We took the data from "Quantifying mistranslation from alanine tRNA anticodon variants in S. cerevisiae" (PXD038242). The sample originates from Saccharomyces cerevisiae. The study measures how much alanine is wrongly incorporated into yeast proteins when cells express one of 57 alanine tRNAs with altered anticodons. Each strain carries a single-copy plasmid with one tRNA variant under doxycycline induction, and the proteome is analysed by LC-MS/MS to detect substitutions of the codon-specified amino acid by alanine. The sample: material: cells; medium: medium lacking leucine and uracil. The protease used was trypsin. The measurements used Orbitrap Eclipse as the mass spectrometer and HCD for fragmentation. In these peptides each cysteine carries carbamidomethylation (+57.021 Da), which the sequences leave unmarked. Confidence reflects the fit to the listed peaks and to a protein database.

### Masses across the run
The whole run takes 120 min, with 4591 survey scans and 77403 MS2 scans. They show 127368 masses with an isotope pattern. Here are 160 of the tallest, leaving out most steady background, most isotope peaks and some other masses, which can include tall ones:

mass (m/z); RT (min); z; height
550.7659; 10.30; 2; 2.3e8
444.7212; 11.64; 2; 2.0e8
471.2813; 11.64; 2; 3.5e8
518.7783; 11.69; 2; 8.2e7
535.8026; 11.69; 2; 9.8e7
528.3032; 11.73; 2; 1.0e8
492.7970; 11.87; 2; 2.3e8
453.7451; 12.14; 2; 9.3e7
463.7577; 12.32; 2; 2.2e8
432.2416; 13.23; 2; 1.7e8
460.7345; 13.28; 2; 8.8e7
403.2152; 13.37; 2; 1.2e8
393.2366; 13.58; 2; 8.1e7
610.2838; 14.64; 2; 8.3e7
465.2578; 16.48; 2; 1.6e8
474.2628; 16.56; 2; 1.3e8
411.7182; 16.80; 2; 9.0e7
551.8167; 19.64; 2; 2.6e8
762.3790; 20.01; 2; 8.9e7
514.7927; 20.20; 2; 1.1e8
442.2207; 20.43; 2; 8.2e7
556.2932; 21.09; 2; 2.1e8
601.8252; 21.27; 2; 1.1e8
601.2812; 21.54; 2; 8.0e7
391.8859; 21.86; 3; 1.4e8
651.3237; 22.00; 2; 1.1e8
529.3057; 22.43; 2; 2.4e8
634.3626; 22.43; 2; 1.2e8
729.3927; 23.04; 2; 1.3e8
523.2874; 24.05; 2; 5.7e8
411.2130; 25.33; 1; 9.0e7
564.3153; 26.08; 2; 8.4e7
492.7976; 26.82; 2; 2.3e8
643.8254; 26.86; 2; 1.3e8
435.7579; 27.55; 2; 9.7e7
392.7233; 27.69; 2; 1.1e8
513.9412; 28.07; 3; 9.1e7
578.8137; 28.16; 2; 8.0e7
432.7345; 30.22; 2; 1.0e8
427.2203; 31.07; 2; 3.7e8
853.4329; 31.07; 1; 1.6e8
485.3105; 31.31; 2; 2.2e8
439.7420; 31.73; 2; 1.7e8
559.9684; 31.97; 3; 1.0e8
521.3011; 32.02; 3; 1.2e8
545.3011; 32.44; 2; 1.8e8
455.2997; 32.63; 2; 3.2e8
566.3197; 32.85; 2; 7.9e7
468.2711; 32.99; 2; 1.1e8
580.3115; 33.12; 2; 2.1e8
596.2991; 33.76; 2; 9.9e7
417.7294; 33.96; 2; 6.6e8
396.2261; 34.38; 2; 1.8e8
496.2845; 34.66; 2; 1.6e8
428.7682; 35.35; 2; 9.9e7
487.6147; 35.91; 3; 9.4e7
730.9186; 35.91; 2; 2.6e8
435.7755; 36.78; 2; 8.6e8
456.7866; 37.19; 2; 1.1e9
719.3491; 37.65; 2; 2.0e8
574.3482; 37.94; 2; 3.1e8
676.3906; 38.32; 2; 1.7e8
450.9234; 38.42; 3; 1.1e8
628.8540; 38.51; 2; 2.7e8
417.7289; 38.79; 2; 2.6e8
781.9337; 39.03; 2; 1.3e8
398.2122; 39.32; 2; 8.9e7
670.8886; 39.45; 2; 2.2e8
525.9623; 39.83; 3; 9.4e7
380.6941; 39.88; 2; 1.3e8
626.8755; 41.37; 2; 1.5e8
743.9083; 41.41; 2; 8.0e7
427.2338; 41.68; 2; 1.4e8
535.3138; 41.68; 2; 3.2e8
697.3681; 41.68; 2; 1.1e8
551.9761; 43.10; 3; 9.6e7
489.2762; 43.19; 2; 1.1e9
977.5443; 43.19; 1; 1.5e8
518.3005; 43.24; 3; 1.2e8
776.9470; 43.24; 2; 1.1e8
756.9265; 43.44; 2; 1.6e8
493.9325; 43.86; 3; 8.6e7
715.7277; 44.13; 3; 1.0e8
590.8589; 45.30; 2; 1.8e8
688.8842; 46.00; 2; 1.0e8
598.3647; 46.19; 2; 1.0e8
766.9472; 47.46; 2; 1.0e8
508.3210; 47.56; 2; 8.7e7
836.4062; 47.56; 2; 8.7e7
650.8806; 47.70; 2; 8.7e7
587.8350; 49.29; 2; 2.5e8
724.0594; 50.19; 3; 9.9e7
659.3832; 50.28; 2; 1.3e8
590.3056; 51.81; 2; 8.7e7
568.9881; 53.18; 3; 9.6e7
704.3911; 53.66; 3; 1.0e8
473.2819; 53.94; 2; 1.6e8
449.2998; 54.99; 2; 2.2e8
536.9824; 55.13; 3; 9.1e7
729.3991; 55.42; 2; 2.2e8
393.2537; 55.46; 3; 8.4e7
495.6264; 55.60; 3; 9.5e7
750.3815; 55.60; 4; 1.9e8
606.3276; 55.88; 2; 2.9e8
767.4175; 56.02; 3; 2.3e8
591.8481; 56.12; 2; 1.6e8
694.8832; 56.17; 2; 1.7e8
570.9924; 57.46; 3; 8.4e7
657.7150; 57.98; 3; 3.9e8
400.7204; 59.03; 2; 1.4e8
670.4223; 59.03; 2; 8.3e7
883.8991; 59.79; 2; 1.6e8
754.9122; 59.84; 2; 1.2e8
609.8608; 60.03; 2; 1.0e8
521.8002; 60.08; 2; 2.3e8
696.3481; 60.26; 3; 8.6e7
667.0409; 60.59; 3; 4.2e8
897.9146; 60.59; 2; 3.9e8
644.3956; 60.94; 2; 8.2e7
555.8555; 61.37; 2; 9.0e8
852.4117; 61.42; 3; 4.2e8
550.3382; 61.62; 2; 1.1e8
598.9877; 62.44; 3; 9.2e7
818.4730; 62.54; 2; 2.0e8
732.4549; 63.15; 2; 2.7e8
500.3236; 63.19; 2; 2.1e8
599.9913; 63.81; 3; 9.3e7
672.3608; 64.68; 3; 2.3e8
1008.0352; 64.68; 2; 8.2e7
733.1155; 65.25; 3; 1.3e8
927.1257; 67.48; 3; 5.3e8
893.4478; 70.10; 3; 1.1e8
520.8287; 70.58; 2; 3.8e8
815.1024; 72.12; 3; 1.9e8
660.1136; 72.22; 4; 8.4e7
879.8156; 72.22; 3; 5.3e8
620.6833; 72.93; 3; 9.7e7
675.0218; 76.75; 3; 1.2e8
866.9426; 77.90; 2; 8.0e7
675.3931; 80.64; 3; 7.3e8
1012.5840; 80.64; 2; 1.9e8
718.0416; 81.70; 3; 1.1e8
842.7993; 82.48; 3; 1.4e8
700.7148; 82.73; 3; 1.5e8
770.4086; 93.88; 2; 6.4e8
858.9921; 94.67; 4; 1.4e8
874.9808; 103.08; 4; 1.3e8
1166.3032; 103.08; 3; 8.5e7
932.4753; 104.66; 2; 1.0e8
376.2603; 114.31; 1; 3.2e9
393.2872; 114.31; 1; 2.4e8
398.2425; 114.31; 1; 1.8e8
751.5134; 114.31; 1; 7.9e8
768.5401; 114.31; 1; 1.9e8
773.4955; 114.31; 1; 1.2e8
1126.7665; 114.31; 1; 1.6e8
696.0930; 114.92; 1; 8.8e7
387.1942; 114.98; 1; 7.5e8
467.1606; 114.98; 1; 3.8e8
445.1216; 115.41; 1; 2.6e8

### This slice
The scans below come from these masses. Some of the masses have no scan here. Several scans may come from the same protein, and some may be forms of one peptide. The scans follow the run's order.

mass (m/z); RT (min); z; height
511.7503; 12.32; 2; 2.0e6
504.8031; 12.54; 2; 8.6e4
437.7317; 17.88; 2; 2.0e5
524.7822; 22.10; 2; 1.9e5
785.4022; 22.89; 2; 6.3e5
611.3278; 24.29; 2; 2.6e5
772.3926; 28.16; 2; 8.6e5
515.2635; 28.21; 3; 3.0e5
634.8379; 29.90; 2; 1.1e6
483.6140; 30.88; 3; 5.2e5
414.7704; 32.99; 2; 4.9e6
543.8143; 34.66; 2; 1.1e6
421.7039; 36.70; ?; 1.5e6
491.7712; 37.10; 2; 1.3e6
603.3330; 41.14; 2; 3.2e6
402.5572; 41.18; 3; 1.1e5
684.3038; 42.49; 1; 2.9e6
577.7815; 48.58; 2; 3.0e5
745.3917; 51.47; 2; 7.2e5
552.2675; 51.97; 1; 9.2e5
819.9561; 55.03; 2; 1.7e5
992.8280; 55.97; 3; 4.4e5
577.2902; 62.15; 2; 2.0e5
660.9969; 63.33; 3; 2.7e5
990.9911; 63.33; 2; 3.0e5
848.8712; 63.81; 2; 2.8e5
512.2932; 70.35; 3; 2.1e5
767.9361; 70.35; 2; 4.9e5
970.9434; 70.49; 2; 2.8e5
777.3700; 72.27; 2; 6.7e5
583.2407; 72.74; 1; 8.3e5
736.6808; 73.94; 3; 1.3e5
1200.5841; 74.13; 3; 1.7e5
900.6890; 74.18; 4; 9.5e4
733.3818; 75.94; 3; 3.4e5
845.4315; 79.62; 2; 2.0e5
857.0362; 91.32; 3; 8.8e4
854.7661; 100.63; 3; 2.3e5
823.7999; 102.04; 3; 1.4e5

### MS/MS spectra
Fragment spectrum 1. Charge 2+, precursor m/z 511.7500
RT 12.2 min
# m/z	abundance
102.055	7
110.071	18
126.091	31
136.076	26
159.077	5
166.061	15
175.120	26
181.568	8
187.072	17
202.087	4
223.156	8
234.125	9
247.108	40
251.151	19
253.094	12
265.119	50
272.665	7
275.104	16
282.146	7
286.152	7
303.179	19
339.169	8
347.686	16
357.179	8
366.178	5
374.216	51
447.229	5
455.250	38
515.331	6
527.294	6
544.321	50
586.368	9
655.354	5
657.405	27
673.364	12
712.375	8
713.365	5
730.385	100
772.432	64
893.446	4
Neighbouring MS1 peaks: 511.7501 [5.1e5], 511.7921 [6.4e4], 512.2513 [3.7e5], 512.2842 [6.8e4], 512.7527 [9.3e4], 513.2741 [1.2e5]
Interpretation: EYGEK[Acetyl]AQR (99%)
Labelled peaks: a1 = 102.055 | Imm-K(ac)-17 = 126.091 | Imm-Y = 136.076 | internal GE-28 = 159.077 | y1 = 175.120 | internal GE = 187.072 | a2 = 265.119 | y4^2 = 272.665 | b2-18 = 275.104 | y2-17 = 286.152 | y2 = 303.179 | y6-17^2 = 357.179 | y3 = 374.216 | y7^2 = 447.229 | y4-17 = 527.294 | y4 = 544.321 | y5-18 = 655.354 | y5 = 673.364 | y6-18 = 712.375 | y6-17 = 713.365 | y6 = 730.385 | y7 = 893.446

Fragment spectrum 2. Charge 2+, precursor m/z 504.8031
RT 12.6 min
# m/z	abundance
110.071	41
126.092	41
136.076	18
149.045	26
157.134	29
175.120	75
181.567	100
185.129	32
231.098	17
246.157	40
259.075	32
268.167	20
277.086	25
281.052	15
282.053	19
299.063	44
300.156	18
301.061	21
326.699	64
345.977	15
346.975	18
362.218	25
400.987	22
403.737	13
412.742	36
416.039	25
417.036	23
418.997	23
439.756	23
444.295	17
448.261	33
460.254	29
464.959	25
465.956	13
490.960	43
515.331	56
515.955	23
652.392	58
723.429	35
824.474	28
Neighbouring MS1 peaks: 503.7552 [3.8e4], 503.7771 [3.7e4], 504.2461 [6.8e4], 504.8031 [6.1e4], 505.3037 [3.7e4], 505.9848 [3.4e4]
Interpretation: LATAHAK[Acetyl]VR (99%)
Labelled peaks: Imm-H = 110.071 | Imm-K(ac)-17 = 126.092 | a2 = 157.134 | y1 = 175.120 | b2 = 185.129 | b3-18 = 268.167 | y5^2 = 326.699 | y6^2 = 362.218 | y7-18^2 = 403.737 | y7^2 = 412.742 | y3 = 444.295 | y8^2 = 448.261 | y4 = 515.331 | y5 = 652.392 | y6 = 723.429 | y7 = 824.474

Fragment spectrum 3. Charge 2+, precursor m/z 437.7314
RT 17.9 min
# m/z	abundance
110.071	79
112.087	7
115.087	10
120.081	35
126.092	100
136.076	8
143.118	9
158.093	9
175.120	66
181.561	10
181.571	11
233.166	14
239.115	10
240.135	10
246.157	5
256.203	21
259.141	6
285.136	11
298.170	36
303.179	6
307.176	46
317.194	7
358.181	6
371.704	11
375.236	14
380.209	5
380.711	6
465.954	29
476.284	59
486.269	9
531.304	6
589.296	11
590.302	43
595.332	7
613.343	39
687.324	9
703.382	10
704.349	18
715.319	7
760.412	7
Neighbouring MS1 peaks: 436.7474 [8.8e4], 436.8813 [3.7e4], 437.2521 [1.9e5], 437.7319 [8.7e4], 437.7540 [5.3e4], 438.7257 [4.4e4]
Interpretation: K[Acetyl]NSWAAR (90%)
Labelled peaks: Imm-R-17 = 112.087 | Imm-K(ac)-17 = 126.092 | a1 = 143.118 | y1-17 = 158.093 | y1 = 175.120 | y2 = 246.157 | y3 = 317.194 | y5 = 590.302 | y6-17 = 687.324 | y6 = 704.349
Apparently also in the isolation window: LFHTVTR/2 at m/z 437.25, with y3 = 375.236 | y4 = 476.284 | y5 = 613.343 | y6 = 760.412

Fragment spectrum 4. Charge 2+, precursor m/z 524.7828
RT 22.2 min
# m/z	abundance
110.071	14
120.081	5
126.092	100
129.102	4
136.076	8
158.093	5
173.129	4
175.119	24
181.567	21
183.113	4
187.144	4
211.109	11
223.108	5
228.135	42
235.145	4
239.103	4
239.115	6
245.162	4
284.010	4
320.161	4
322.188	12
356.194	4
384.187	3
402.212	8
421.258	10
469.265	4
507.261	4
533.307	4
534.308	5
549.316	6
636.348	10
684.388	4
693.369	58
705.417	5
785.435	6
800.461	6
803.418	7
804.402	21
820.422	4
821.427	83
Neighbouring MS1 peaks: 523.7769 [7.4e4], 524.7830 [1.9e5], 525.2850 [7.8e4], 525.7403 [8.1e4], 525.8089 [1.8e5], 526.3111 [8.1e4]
Interpretation: GK[Acetyl]QGSQVFR (95%)
Labelled peaks: Imm-F = 120.081 | Imm-K(ac)-17 = 126.092 | y1-17 = 158.093 | y1 = 175.119 | b2-17 = 211.109 | b2 = 228.135 | y2 = 322.188 | b3 = 356.194 | y7-18^2 = 402.212 | y3 = 421.258 | y4 = 549.316 | y5 = 636.348 | y6 = 693.369 | y7-18 = 803.418 | y7-17 = 804.402 | y7 = 821.427

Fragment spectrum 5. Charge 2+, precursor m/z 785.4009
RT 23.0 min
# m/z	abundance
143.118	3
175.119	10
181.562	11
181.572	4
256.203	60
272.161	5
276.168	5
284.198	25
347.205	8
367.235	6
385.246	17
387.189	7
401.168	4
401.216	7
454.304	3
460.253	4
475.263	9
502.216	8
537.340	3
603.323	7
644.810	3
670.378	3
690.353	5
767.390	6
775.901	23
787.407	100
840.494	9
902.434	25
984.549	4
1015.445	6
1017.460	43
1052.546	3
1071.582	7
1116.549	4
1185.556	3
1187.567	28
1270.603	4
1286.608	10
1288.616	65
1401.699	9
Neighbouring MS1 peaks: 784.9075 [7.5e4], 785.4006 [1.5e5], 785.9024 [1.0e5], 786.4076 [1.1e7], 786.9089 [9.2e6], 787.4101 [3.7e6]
Interpretation: QPASN[Deamidated]SGSPIK[Acetyl]STPR (40%); Q[Deamidated]PASNSGSPIK[Acetyl]STPR (5%)
Labelled peaks (best match): Imm-K(ac) = 143.118 | y1 = 175.119 | y4 = 460.253 | y7 = 840.494 | y9 = 984.549 | y10 = 1071.582

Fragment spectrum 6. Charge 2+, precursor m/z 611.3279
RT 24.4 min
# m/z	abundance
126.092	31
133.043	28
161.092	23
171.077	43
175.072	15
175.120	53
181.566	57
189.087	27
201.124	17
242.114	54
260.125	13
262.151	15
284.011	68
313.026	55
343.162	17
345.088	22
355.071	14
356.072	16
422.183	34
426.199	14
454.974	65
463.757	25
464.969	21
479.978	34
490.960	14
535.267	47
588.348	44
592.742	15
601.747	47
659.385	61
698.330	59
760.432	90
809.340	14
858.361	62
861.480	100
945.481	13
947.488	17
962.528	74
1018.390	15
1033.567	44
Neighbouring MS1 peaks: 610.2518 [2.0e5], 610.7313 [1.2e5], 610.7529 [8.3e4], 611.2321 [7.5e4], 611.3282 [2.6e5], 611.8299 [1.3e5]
Interpretation: TSATTTASINVR (99%)
Labelled peaks: a2 = 161.092 | b2-18 = 171.077 | y1 = 175.120 | b2 = 189.087 | internal SI = 201.124 | b3-18 = 242.114 | b3 = 260.125 | b4-18 = 343.162 | y5 = 588.348 | y6 = 659.385 | y7 = 760.432 | y8 = 861.480 | y9 = 962.528 | y10 = 1033.567

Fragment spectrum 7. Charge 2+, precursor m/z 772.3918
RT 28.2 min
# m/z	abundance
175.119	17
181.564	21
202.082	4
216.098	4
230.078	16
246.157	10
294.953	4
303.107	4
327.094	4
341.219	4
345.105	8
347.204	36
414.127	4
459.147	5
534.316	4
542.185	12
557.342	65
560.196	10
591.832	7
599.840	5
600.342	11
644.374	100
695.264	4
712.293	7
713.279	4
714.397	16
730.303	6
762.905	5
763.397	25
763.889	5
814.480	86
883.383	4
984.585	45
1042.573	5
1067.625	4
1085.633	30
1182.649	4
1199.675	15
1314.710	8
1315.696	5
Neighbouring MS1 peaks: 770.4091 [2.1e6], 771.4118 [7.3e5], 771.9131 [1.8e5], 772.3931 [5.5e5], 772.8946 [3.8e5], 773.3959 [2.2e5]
Interpretation: NDDNTK[Acetyl]K[Acetyl]SPITAR (90%)
Labelled peaks: y1 = 175.119 | a2 = 202.082 | internal NT = 216.098 | b2 = 230.078 | y2 = 246.157 | b3-18 = 327.094 | internal K[Acetyl]K[Acetyl] = 341.219 | b3 = 345.105 | y3 = 347.204 | b4 = 459.147 | y9-18^2 = 534.316 | b5-18 = 542.185 | y5 = 557.342 | b5 = 560.196 | y10-17^2 = 591.832 | y10^2 = 600.342 | y6 = 644.374 | b6-18 = 712.293 | b6-17 = 713.279 | b6 = 730.303 | y7 = 814.480 | b7-17 = 883.383 | y8 = 984.585 | y9-18 = 1067.625 | y9 = 1085.633 | y10-17 = 1182.649 | y10 = 1199.675 | y11 = 1314.710

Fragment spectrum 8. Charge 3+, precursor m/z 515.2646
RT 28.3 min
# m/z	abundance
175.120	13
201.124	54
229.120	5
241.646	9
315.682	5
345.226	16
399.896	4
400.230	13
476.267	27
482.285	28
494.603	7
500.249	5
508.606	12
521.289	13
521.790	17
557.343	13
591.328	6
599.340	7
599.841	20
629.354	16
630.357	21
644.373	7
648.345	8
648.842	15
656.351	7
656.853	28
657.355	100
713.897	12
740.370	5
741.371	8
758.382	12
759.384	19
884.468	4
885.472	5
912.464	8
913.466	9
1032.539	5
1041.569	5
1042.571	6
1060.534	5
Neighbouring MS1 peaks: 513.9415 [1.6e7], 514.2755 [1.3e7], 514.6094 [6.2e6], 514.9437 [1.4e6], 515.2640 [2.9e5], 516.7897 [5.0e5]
Interpretation: NDDNTK[Acetyl]K[Acetyl]SPITAR (35%)
Labelled peaks: y1 = 175.120 | y5 = 557.343 | y10-18^2 = 591.328 | y6 = 644.373 | y11-18^2 = 648.842

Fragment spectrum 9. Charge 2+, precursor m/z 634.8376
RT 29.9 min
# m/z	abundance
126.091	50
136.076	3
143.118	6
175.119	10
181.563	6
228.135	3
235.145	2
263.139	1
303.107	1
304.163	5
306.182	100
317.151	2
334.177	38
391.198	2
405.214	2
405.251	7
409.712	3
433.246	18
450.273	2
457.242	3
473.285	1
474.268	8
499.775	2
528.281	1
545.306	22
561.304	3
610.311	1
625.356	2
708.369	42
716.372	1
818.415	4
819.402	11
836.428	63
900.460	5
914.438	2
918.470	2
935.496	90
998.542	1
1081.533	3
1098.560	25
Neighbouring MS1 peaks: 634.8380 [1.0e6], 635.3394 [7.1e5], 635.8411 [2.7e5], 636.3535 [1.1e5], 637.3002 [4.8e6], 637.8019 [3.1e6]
Interpretation: K[Acetyl]YVQYAK[Acetyl]ER (90%)
Labelled peaks: Imm-K(ac)-17 = 126.091 | Imm-Y = 136.076 | a1 = 143.118 | y1 = 175.119 | internal VQ = 228.135 | internal YV-28 = 235.145 | internal YV = 263.139 | y2 = 304.163 | a2 = 306.182 | b2-17 = 317.151 | b2 = 334.177 | internal YVQ = 391.198 | internal YAK[Acetyl] = 405.214 | a3 = 405.251 | y6-18^2 = 409.712 | b3 = 433.246 | y3-17 = 457.242 | y3 = 474.268 | y4-17 = 528.281 | y4 = 545.306 | b4 = 561.304 | y5 = 708.369 | y6-18 = 818.415 | y6-17 = 819.402 | y6 = 836.428 | y7-17 = 918.470 | y7 = 935.496 | y8-17 = 1081.533 | y8 = 1098.560

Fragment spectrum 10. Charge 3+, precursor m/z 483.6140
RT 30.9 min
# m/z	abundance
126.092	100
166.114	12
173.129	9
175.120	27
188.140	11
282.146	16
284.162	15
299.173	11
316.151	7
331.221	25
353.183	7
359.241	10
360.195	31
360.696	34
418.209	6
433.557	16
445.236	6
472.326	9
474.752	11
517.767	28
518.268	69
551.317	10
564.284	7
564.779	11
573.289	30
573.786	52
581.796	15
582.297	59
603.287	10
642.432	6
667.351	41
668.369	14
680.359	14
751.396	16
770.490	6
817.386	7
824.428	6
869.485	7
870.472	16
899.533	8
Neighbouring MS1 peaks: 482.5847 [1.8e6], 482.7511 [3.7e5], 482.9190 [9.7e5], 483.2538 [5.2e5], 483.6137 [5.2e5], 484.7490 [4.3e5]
Interpretation: LK[Acetyl]EHEQK[Acetyl]LLAR (40%)
Labelled peaks: Imm-K(ac)-17 = 126.092 | y1 = 175.120 | y3 = 359.241 | y4 = 472.326 | y5 = 642.432 | y10^2 = 668.369 | y6 = 770.490 | y7 = 899.533

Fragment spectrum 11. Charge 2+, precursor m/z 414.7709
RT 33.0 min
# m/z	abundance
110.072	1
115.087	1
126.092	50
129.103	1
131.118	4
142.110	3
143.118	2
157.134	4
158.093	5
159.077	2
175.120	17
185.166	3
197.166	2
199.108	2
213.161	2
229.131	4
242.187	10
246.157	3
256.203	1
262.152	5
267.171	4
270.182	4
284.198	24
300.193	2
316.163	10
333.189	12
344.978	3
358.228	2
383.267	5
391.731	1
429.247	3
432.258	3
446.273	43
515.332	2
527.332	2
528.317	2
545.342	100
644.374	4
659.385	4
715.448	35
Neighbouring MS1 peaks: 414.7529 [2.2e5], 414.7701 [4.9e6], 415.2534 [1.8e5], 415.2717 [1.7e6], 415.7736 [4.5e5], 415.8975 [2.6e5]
Interpretation: LK[Acetyl]VLSAR (98%)
Labelled peaks: Imm-K(ac)-17 = 126.092 | Imm-K(ac) = 143.118 | y1-17 = 158.093 | internal SA = 159.077 | y1 = 175.120 | internal VL-28 = 185.166 | internal VL = 213.161 | y2-17 = 229.131 | internal K[Acetyl]V-28 = 242.187 | y2 = 246.157 | a2 = 256.203 | b2-17 = 267.171 | internal K[Acetyl]V = 270.182 | b2 = 284.198 | internal VLS = 300.193 | y3-17 = 316.163 | y3 = 333.189 | y6^2 = 358.228 | b3 = 383.267 | y4-17 = 429.247 | y4 = 446.273 | y5-18 = 527.332 | y5-17 = 528.317 | y5 = 545.342 | y6 = 715.448

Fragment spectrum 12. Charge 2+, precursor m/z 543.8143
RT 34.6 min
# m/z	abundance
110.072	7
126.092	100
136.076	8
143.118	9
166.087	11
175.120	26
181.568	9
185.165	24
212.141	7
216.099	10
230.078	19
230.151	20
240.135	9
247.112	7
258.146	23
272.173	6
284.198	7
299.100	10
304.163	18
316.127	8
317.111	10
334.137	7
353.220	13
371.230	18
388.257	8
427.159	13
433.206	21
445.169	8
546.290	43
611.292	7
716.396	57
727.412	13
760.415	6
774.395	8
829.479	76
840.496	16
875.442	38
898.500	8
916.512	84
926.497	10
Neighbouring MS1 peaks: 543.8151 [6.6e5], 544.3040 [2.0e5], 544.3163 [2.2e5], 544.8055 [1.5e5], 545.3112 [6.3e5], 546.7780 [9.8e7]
Interpretation: K[Acetyl]SLK[Acetyl]LEER (90%)
Labelled peaks: Imm-K(ac)-17 = 126.092 | a1 = 143.118 | y1 = 175.120 | a2 = 230.151 | b2-18 = 240.135 | b2 = 258.146 | internal LK[Acetyl] = 284.198 | y2 = 304.163 | b3-18 = 353.220 | b3 = 371.230 | y3 = 433.206 | y4 = 546.290 | y5 = 716.396 | y6 = 829.479 | y7-18 = 898.500 | y7 = 916.512

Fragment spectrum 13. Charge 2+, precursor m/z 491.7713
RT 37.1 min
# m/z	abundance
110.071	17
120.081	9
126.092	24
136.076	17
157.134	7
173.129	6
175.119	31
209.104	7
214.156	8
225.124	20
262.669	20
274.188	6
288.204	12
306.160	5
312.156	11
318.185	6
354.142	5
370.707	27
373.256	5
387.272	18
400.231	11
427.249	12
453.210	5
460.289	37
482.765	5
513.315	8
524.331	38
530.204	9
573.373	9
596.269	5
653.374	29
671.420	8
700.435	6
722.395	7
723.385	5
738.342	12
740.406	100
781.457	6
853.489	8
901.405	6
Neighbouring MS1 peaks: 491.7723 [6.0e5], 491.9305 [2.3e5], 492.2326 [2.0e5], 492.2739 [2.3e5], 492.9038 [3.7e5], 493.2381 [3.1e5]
Interpretation: [Acetyl]-SISEHVLR (90%)
Labelled peaks: Imm-H = 110.071 | y1 = 175.119 | b2-18 = 225.124 | y4^2 = 262.669 | y2 = 288.204 | b3-18 = 312.156 | y5-18^2 = 318.185 | internal SEH = 354.142 | y6^2 = 370.707 | y3 = 387.272 | y7^2 = 427.249 | internal SEHV = 453.210 | prec-18^2 = 482.765 | y4 = 524.331 | b5 = 596.269 | y5 = 653.374 | y6-18 = 722.395 | y6-17 = 723.385 | y6 = 740.406 | y7 = 853.489

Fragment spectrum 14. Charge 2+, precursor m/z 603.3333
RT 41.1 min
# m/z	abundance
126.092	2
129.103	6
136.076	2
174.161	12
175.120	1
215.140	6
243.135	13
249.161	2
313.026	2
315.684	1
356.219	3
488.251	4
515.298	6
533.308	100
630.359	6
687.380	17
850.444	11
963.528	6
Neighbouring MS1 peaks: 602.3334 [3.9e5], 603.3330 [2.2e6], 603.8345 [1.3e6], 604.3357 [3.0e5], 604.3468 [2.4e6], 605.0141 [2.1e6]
Interpretation: LELYGPSK[Acetyl]TR (99%)
Labelled peaks: Imm-K(ac)-17 = 126.092 | Imm-Y = 136.076 | y1 = 175.120 | a2 = 215.140 | b2 = 243.135 | y5^2 = 315.684 | b3 = 356.219 | y4-18 = 515.298 | y4 = 533.308 | y5 = 630.359 | y6 = 687.380 | y7 = 850.444 | y8 = 963.528

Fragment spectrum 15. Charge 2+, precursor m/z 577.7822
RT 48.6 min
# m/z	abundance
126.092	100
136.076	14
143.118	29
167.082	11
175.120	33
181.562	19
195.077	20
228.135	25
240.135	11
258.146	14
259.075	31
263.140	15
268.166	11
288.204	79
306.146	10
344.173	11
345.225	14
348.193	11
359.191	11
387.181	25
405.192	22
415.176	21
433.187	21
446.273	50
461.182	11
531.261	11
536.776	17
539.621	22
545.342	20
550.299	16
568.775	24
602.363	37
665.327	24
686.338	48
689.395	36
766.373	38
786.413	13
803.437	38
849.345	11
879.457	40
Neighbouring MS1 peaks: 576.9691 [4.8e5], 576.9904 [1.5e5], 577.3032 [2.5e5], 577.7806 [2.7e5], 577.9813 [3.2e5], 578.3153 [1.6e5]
Interpretation: QM[Oxidation]LTDFDIR (99%)
Labelled peaks: y1 = 175.120 | b2-17 = 259.075 | y2 = 288.204 | y4 = 550.299 | prec-18^2 = 568.775 | y5 = 665.327 | y6 = 766.373 | b7-18 = 849.345 | y7 = 879.457

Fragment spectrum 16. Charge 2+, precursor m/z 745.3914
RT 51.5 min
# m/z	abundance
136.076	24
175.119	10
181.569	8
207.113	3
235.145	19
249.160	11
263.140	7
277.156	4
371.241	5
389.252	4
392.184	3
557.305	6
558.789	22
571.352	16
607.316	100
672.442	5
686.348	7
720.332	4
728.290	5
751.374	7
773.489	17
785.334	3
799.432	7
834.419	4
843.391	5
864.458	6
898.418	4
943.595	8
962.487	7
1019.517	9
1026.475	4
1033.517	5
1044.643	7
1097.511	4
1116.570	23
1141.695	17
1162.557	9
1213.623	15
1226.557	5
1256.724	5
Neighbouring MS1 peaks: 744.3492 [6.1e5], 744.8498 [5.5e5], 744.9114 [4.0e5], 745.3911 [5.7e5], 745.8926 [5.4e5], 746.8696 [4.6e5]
Interpretation: YLPPGYLEGEPVR (99%)
Labelled peaks: Imm-Y = 136.076 | y1 = 175.119 | a2 = 249.160 | b2 = 277.156 | y3 = 371.241 | y5 = 557.305 | y10^2 = 558.789 | y11^2 = 607.316 | y6 = 686.348 | y7 = 799.432 | y8 = 962.487 | y9 = 1019.517 | y10 = 1116.570 | y11 = 1213.623

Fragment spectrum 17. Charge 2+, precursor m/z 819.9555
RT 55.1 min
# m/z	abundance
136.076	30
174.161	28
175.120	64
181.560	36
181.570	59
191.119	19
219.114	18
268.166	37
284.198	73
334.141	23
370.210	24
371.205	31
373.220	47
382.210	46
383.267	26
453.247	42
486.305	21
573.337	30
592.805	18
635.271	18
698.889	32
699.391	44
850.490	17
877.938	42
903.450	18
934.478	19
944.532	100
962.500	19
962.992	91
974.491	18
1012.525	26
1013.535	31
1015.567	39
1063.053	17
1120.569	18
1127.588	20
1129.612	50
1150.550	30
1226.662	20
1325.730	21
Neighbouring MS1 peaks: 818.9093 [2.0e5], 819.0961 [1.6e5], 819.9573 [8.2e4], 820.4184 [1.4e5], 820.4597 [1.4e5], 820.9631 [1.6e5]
Interpretation: ELPK[Acetyl]NAPQK[Acetyl]LNFR (40%)
Labelled peaks: y1 = 175.120 | internal PK[Acetyl]N = 382.210 | internal PK[Acetyl]NA = 453.247 | y11^2 = 698.889 | y11^2 iso1 = 699.391 | b8-17 = 903.450 | y7 = 944.532 | y8 = 1015.567 | y9 = 1129.612

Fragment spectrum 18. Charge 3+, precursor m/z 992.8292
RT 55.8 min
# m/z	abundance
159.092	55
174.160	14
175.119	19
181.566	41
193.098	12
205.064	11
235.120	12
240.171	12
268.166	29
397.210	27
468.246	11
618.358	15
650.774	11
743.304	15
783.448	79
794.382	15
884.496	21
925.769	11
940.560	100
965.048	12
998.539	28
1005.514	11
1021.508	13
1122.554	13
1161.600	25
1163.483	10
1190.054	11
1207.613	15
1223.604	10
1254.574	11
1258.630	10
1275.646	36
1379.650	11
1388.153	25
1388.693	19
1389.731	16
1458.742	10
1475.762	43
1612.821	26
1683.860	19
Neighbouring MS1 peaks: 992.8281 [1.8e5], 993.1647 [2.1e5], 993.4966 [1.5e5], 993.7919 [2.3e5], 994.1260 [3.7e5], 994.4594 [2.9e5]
Interpretation: no reliable match

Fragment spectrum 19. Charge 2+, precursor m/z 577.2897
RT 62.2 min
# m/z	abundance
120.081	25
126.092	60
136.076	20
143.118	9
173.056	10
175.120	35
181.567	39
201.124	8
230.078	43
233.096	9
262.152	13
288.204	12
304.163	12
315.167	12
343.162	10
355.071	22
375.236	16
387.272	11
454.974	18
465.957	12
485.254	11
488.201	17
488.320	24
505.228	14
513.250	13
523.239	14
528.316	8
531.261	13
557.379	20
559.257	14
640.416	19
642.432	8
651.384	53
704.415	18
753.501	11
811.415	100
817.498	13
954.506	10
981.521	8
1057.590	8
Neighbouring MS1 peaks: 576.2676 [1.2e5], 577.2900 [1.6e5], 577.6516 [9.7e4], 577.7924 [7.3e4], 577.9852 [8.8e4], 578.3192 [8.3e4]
Interpretation: DGGLCYLLSR (99%)
Labelled peaks: Imm-Y = 136.076 | b2 = 173.056 | y1 = 175.120 | internal LS = 201.124 | b3 = 230.078 | y2 = 262.152 | a4 = 315.167 | b4 = 343.162 | y3 = 375.236 | y4 = 488.320 | y5 = 651.384 | y6 = 811.415 | y8 = 981.521

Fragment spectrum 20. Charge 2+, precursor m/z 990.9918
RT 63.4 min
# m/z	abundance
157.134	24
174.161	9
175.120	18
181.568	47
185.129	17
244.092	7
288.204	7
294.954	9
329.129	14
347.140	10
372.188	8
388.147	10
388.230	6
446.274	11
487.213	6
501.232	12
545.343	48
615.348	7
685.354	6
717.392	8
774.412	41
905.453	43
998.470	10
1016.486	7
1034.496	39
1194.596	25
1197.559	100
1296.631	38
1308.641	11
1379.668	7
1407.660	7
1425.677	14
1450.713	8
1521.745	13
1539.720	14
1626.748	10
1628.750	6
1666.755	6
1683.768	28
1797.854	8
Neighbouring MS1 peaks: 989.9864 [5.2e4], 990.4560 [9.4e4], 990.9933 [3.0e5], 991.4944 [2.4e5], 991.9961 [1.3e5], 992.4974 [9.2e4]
Interpretation: CSVIAAANPVFGQYDVNR (99%)
Labelled peaks: y1 = 175.120 | b3-18 = 329.129 | b3 = 347.140 | y3 = 388.230 | y8 = 998.470 | y10 = 1194.596 | y11 = 1308.641 | y12 = 1379.668 | y13 = 1450.713 | y14 = 1521.745

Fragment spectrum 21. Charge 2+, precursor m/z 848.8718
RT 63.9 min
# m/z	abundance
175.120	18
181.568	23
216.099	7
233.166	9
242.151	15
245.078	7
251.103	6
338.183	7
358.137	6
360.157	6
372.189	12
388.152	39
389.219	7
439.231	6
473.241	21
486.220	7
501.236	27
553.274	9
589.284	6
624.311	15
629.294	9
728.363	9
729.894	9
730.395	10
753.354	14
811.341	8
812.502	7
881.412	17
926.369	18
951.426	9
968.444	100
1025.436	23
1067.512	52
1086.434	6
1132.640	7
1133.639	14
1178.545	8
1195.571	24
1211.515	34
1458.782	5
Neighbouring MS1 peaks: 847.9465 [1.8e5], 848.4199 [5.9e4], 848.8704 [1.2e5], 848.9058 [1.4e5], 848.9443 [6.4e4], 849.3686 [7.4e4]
Interpretation: DEAK[Acetyl]WVDCFAEER (99%)
Labelled peaks: y1 = 175.120 | b2 = 245.078 | b4 = 486.220 | b6-18 = 753.354 | y6 = 811.341 | y7 = 926.369 | y8 = 1025.436 | y9 = 1211.515

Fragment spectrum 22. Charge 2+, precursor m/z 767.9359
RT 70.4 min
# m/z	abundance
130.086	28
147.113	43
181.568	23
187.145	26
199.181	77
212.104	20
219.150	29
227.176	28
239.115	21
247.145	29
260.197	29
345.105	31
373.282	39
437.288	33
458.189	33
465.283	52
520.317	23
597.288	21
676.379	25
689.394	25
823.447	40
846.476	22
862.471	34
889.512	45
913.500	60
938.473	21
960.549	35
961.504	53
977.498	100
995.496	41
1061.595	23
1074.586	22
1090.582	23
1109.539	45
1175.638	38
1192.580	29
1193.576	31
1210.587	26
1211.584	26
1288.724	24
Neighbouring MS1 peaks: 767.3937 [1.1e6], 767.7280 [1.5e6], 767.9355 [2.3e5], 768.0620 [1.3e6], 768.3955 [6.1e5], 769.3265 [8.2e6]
Interpretation: FVLNTASLAIATTGR (90%)
Labelled peaks: a2 = 219.150 | b2 = 247.145 | y7 = 689.394 | b8 = 846.476 | y9 = 889.512 | y10 = 960.549 | y11 = 1061.595 | y12 = 1175.638 | y13 = 1288.724

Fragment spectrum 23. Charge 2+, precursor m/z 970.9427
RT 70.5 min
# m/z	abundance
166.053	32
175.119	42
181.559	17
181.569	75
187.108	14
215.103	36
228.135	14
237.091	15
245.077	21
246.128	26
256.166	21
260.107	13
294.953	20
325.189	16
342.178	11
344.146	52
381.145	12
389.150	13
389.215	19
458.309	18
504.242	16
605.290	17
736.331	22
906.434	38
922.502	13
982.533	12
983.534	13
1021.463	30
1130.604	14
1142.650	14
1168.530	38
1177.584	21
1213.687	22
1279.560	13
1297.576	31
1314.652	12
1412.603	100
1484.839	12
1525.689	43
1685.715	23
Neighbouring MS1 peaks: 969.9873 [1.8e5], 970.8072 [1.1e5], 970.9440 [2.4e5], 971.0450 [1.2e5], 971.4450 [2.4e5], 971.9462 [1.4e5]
Interpretation: GVVCIDEFDK[Acetyl]MTDVDR (99%)
Labelled peaks: y1 = 175.119 | internal DV-28 = 187.108 | internal DV = 215.103 | internal DE = 245.077 | b3 = 256.166 | internal VC = 260.107 | internal CID = 389.150 | y3 = 389.215 | y4 = 504.242 | y5 = 605.290 | y6 = 736.331 | y7 = 906.434 | y8 = 1021.463 | y9 = 1168.530 | y10-18 = 1279.560 | y10 = 1297.576 | y11 = 1412.603 | y12 = 1525.689 | y13 = 1685.715

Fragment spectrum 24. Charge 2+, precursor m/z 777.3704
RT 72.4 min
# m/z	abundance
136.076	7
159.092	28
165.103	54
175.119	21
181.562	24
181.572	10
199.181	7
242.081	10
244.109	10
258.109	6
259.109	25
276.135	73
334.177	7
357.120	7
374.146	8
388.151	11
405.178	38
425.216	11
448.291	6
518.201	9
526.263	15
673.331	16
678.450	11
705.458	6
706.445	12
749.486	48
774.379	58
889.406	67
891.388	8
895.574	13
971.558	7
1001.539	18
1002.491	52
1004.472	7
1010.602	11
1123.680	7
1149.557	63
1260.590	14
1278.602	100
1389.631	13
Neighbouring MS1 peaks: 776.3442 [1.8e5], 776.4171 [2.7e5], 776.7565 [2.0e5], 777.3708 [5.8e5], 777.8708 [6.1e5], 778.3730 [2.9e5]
Interpretation: FQEFLDTFTSYR (99%)
Labelled peaks: Imm-Y = 136.076 | y1 = 175.119 | internal QE = 258.109 | b2-17 = 259.109 | b2 = 276.135 | b3-17 = 388.151 | b3 = 405.178 | y3 = 425.216 | y4 = 526.263 | y5 = 673.331 | y6 = 774.379 | y7 = 889.406 | y8 = 1002.491 | y9 = 1149.557 | y10-18 = 1260.590 | y10 = 1278.602 | y11-17 = 1389.631

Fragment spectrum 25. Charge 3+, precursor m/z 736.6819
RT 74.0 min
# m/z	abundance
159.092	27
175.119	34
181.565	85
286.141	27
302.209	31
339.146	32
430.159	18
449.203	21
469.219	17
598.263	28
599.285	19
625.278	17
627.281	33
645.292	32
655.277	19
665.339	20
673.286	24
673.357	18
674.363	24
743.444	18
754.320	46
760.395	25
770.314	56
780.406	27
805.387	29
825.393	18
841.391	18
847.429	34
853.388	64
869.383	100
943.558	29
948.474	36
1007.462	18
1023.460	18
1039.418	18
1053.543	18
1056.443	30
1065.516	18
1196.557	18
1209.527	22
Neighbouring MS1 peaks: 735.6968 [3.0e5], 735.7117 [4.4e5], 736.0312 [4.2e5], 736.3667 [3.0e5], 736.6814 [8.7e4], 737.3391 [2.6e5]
Interpretation: [Acetyl]-SANDFK[Acetyl]PETWTSSANEALR (90%)
Labelled peaks: Imm-W = 159.092 | y1 = 175.119 | b4 = 430.159 | y6 = 673.357 | y7 = 760.395 | y8 = 847.429 | y9 = 948.474

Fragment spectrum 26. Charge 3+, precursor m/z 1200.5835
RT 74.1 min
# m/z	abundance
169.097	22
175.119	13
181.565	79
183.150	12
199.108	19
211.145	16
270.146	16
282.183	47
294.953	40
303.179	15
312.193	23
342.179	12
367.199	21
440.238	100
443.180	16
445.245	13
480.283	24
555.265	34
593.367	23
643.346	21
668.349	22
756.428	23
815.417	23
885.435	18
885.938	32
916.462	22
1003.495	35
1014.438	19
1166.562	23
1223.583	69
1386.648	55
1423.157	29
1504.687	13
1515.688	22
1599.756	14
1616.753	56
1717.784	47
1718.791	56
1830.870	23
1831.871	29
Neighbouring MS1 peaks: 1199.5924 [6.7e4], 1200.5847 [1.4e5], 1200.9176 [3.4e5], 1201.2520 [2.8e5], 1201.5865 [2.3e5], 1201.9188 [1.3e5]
Interpretation: IPTPAIYPTEDTEGNK[Acetyl]LTTEYGYSTFIDHQR (99%)
Labelled peaks: internal PA = 169.097 | y1 = 175.119 | a2 = 183.150 | internal PT = 199.108 | b2 = 211.145 | internal TPA = 270.146 | internal PAI = 282.183 | y2 = 303.179 | b3 = 312.193 | internal GNK[Acetyl] = 342.179 | internal PTPA = 367.199 | y3 = 440.238 | internal PTED = 443.180 | internal PAIY = 445.245 | b5 = 480.283 | y4 = 555.265 | b6 = 593.367 | internal PTPAIY = 643.346 | y5 = 668.349 | b7 = 756.428 | y6 = 815.417 | b16^2 = 885.435 | b16^2 iso1 = 885.938 | y7 = 916.462 | y8 = 1003.495 | y9 = 1166.562 | y10 = 1223.583 | y11 = 1386.648 | y12 = 1515.688 | b15 = 1599.756 | y14 = 1717.784 | y14 iso1 = 1718.791 | y15 = 1830.870 | y15 iso1 = 1831.871

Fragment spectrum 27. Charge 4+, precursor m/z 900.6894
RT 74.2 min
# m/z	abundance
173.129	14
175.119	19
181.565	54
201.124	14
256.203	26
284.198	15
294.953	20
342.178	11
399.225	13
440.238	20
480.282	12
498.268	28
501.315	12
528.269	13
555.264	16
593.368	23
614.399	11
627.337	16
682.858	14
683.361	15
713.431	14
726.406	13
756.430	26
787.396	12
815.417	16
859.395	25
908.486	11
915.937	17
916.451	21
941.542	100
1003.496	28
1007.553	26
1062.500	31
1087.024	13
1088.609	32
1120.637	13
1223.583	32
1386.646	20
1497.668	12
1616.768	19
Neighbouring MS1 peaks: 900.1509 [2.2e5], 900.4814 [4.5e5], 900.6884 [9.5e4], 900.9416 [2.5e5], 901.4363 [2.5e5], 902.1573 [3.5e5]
The same neutral mass as scan 26, at another charge and at about the same time. The peaks in common include that scan's b7, y1, y3, y4, y6, y8, y10 and y11.
Interpretation: IPTPAIYPTEDTEGNK[Acetyl]LTTEYGYSTFIDHQR (90%)
Labelled peaks: y1 = 175.119 | a3 = 284.198 | internal GNK[Acetyl] = 342.178 | y3 = 440.238 | b5 = 480.282 | y4 = 555.264 | b6 = 593.368 | b7 = 756.430 | y6 = 815.417 | y14^2 = 859.395 | y15^2 = 915.937 | y8 = 1003.496 | y10 = 1223.583 | y11 = 1386.646 | y12-18 = 1497.668

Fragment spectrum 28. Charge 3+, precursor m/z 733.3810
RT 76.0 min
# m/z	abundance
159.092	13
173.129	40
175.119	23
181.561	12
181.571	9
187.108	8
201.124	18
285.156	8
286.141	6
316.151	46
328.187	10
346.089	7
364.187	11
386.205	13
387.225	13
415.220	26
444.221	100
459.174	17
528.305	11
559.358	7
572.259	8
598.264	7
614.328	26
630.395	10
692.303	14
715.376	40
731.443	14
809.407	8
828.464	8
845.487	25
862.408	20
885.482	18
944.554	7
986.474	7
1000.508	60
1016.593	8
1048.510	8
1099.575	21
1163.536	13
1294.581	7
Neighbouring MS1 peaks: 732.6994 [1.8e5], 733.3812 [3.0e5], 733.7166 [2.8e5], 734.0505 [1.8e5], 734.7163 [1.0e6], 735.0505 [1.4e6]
Interpretation: SIDVILDDDLVDK[Acetyl]TK[Acetyl]PGDR (90%)
Labelled peaks: a2 = 173.129 | y1 = 175.119 | b2 = 201.124 | internal DK[Acetyl] = 286.141 | b3 = 316.151 | internal IDV = 328.187 | internal DDD = 346.089 | a4 = 387.225 | b4 = 415.220 | y4 = 444.221 | internal LDDD = 459.174 | b5 = 528.305 | y5 = 614.328 | y6 = 715.376 | y7 = 885.482 | b9 = 986.474 | y8 = 1000.508 | y9 = 1099.575

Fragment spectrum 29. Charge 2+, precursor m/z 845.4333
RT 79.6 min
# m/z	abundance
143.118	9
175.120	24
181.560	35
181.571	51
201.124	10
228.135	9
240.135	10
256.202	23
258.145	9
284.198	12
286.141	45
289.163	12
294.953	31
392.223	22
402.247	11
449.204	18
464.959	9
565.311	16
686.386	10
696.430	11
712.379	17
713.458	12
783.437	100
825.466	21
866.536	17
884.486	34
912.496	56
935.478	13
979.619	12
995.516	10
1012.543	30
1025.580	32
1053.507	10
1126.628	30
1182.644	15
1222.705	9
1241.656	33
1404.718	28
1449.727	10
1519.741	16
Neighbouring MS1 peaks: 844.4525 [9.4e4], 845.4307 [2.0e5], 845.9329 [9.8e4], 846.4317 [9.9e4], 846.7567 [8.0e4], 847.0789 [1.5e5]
Interpretation: K[Acetyl]DYDTLSLFYLNR (98%)
Labelled peaks: a1 = 143.118 | y1 = 175.120 | internal LS = 201.124 | internal LN = 228.135 | a2 = 258.145 | b2 = 286.141 | y2 = 289.163 | y3 = 402.247 | b3 = 449.204 | y4 = 565.311 | y5 = 712.379 | y6 = 825.466 | y7 = 912.496 | y8 = 1025.580 | y9 = 1126.628 | y10 = 1241.656 | y11 = 1404.718 | y12 = 1519.741

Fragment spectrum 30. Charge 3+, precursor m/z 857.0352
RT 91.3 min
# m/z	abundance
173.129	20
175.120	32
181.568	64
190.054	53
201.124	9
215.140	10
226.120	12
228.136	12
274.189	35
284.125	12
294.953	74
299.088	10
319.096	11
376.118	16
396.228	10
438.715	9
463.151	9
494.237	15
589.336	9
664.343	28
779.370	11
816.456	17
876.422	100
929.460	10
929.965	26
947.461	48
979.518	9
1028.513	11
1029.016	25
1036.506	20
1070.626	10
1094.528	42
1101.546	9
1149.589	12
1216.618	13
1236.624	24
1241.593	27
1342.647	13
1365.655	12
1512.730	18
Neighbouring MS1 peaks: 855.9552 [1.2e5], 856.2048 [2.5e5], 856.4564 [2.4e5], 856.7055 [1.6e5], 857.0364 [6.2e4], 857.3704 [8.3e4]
Interpretation: [Acetyl]-M[Oxidation]EGSTGFDGDATTFFAPDAVFGDR (99%)
Labelled peaks: y1 = 175.120 | b1 = 190.054 | internal APD = 284.125 | b2 = 319.096 | b3 = 376.118 | y8^2 = 438.715 | b4 = 463.151 | y4 = 494.237 | y6 = 664.343 | y7 = 779.370 | y8 = 876.422 | y9 = 947.461 | y10 = 1094.528 | y11 = 1241.593 | y12 = 1342.647

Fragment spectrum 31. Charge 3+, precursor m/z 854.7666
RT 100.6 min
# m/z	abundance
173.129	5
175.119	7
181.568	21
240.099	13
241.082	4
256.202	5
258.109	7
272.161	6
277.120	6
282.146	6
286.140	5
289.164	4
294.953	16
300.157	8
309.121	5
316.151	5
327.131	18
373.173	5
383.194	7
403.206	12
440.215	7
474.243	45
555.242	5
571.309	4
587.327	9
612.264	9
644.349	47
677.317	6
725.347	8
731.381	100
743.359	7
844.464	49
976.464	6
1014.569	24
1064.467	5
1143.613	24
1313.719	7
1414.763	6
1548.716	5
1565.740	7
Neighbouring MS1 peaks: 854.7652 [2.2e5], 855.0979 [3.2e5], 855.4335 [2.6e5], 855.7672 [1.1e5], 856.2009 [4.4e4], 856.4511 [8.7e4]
Interpretation: EQSLDGIFEETK[Acetyl]EK[Acetyl]LSGIANNR (90%)
Labelled peaks: y1 = 175.119 | b2-18 = 240.099 | b2-17 = 241.082 | b2 = 258.109 | internal TK[Acetyl] = 272.161 | internal FE = 277.120 | internal K[Acetyl]E-18 = 282.146 | internal LDG = 286.140 | y2 = 289.164 | internal K[Acetyl]E = 300.157 | internal SLD = 316.151 | b3-18 = 327.131 | internal SLDG = 373.173 | y3 = 403.206 | b4-18 = 440.215 | y4 = 474.243 | b5-18 = 555.242 | internal TK[Acetyl]EK[Acetyl] = 571.309 | y5 = 587.327 | b6-18 = 612.264 | y6 = 644.349 | b7-18 = 725.347 | y7 = 731.381 | b7 = 743.359 | y8 = 844.464 | y9 = 1014.569 | y10 = 1143.613 | y11 = 1313.719 | y12 = 1414.763 | b13 = 1548.716

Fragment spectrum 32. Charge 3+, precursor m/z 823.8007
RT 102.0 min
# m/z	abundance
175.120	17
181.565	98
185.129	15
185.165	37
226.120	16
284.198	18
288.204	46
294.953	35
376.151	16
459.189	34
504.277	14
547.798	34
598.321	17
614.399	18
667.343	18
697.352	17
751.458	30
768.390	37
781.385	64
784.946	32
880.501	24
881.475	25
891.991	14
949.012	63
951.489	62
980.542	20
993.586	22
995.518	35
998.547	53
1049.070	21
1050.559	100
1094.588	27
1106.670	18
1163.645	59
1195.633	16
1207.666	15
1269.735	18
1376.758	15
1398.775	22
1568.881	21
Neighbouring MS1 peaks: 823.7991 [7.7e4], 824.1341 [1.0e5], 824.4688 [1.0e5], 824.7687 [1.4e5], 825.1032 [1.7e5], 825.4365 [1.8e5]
Interpretation: VIPQLTQEAINVIVK[Acetyl]NYTDLR (99%)
Labelled peaks: y1 = 175.120 | a2 = 185.165 | y2 = 288.204 | y4 = 504.277 | y5 = 667.343 | internal PQLTQE = 697.352 | y6 = 781.385 | y7 = 951.489 | b9 = 980.542 | y8 = 1050.559 | y9 = 1163.645 | b11 = 1207.666 | y11 = 1376.758

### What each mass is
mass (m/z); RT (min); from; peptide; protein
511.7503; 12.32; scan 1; EYGEK[Acetyl]AQR; VMA4
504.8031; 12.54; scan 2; LATAHAK[Acetyl]VR; MCM3
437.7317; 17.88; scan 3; K[Acetyl]NSWAAR; YRF1-6 (or a close relative)
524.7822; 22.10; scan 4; GK[Acetyl]QGSQVFR; YRF1-6 (or a close relative)
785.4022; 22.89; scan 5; QPASN[Deamidated]SGSPIK[Acetyl]STPR (only a guess); MCM3, if the peptide is right
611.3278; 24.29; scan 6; TSATTTASINVR; YRF1-6 (or a close relative)
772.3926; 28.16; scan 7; NDDNTK[Acetyl]K[Acetyl]SPITAR; MCM3
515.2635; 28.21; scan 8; NDDNTK[Acetyl]K[Acetyl]SPITAR (only a guess); MCM3, if the peptide is right
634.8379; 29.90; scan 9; K[Acetyl]YVQYAK[Acetyl]ER; MCM3
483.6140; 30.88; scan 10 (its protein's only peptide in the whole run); LK[Acetyl]EHEQK[Acetyl]LLAR (only a guess); MEH1, if the peptide is right (rests on one peptide)
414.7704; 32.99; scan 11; LK[Acetyl]VLSAR; VMA4
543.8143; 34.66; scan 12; K[Acetyl]SLK[Acetyl]LEER; HAT1
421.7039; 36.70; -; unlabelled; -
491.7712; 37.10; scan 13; [Acetyl]-SISEHVLR; MCM3
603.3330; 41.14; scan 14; LELYGPSK[Acetyl]TR; VMA4
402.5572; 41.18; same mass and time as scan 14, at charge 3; LELYGPSK[Acetyl]TR; VMA4
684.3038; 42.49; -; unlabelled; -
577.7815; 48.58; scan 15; QM[Oxidation]LTDFDIR; MCM3
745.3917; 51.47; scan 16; YLPPGYLEGEPVR; MCM3
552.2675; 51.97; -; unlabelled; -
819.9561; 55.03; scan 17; ELPK[Acetyl]NAPQK[Acetyl]LNFR (only a guess); YRF1-6 (or a close relative), if the peptide is right
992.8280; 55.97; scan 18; unlabelled; -
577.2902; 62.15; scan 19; DGGLCYLLSR; YRF1-6 (or a close relative)
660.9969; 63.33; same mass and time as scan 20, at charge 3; CSVIAAANPVFGQYDVNR; MCM3
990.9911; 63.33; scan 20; CSVIAAANPVFGQYDVNR; MCM3
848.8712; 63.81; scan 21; DEAK[Acetyl]WVDCFAEER; HAT1
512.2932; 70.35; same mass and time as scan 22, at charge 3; FVLNTASLAIATTGR; MCM3
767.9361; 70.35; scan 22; FVLNTASLAIATTGR; MCM3
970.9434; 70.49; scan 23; GVVCIDEFDK[Acetyl]MTDVDR; MCM3
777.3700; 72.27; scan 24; FQEFLDTFTSYR; MCM3
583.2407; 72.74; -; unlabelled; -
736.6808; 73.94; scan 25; [Acetyl]-SANDFK[Acetyl]PETWTSSANEALR; HAT1
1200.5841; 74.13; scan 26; IPTPAIYPTEDTEGNK[Acetyl]LTTEYGYSTFIDHQR; MCM3
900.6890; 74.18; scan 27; IPTPAIYPTEDTEGNK[Acetyl]LTTEYGYSTFIDHQR; MCM3
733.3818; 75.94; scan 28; SIDVILDDDLVDK[Acetyl]TK[Acetyl]PGDR; MCM3
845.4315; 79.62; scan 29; K[Acetyl]DYDTLSLFYLNR; YRF1-6 (or a close relative)
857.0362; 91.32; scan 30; [Acetyl]-M[Oxidation]EGSTGFDGDATTFFAPDAVFGDR; MCM3
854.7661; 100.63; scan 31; EQSLDGIFEETK[Acetyl]EK[Acetyl]LSGIANNR; VMA4
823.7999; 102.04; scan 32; VIPQLTQEAINVIVK[Acetyl]NYTDLR; MCM3

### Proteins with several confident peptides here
- Scans 1, 11, 14 and 31: 4 peptides of V-type proton ATPase subunit E (VMA4, P22203). These scans cover residues 86-114, 159-166 and 220-229 of its 233 residues.
- Scans 2, 7, 9, 13, 15, 16, 20, 22, 23, 24, 26, 27, 28, 30 and 32: 14 peptides of DNA replication licensing factor MCM3 (MCM3, P24279). These scans cover residues 1-24, 28-39, 225-255, 273-291, 340-348, 421-435, 468-483, 510-527, 560-567, 571-583, 658-700 and 708-716 of its 971 residues. Scans 5 and 8 may belong here too.
- Scans 3, 4, 6, 19 and 29: 5 peptides of Y' element ATP-dependent helicase protein 1 copy 6 (YRF1-6, P53819). These scans cover residues 194-206, 1199-1215, 1342-1353 and 1648-1656 of its 1859 residues. Each could also come from a close relative. Scan 17 may belong here too.
- Scans 12, 21 and 25: 3 peptides of Histone acetyltransferase type B catalytic subunit (HAT1, Q12341). These scans cover residues 2-20, 100-112 and 298-305 of its 374 residues.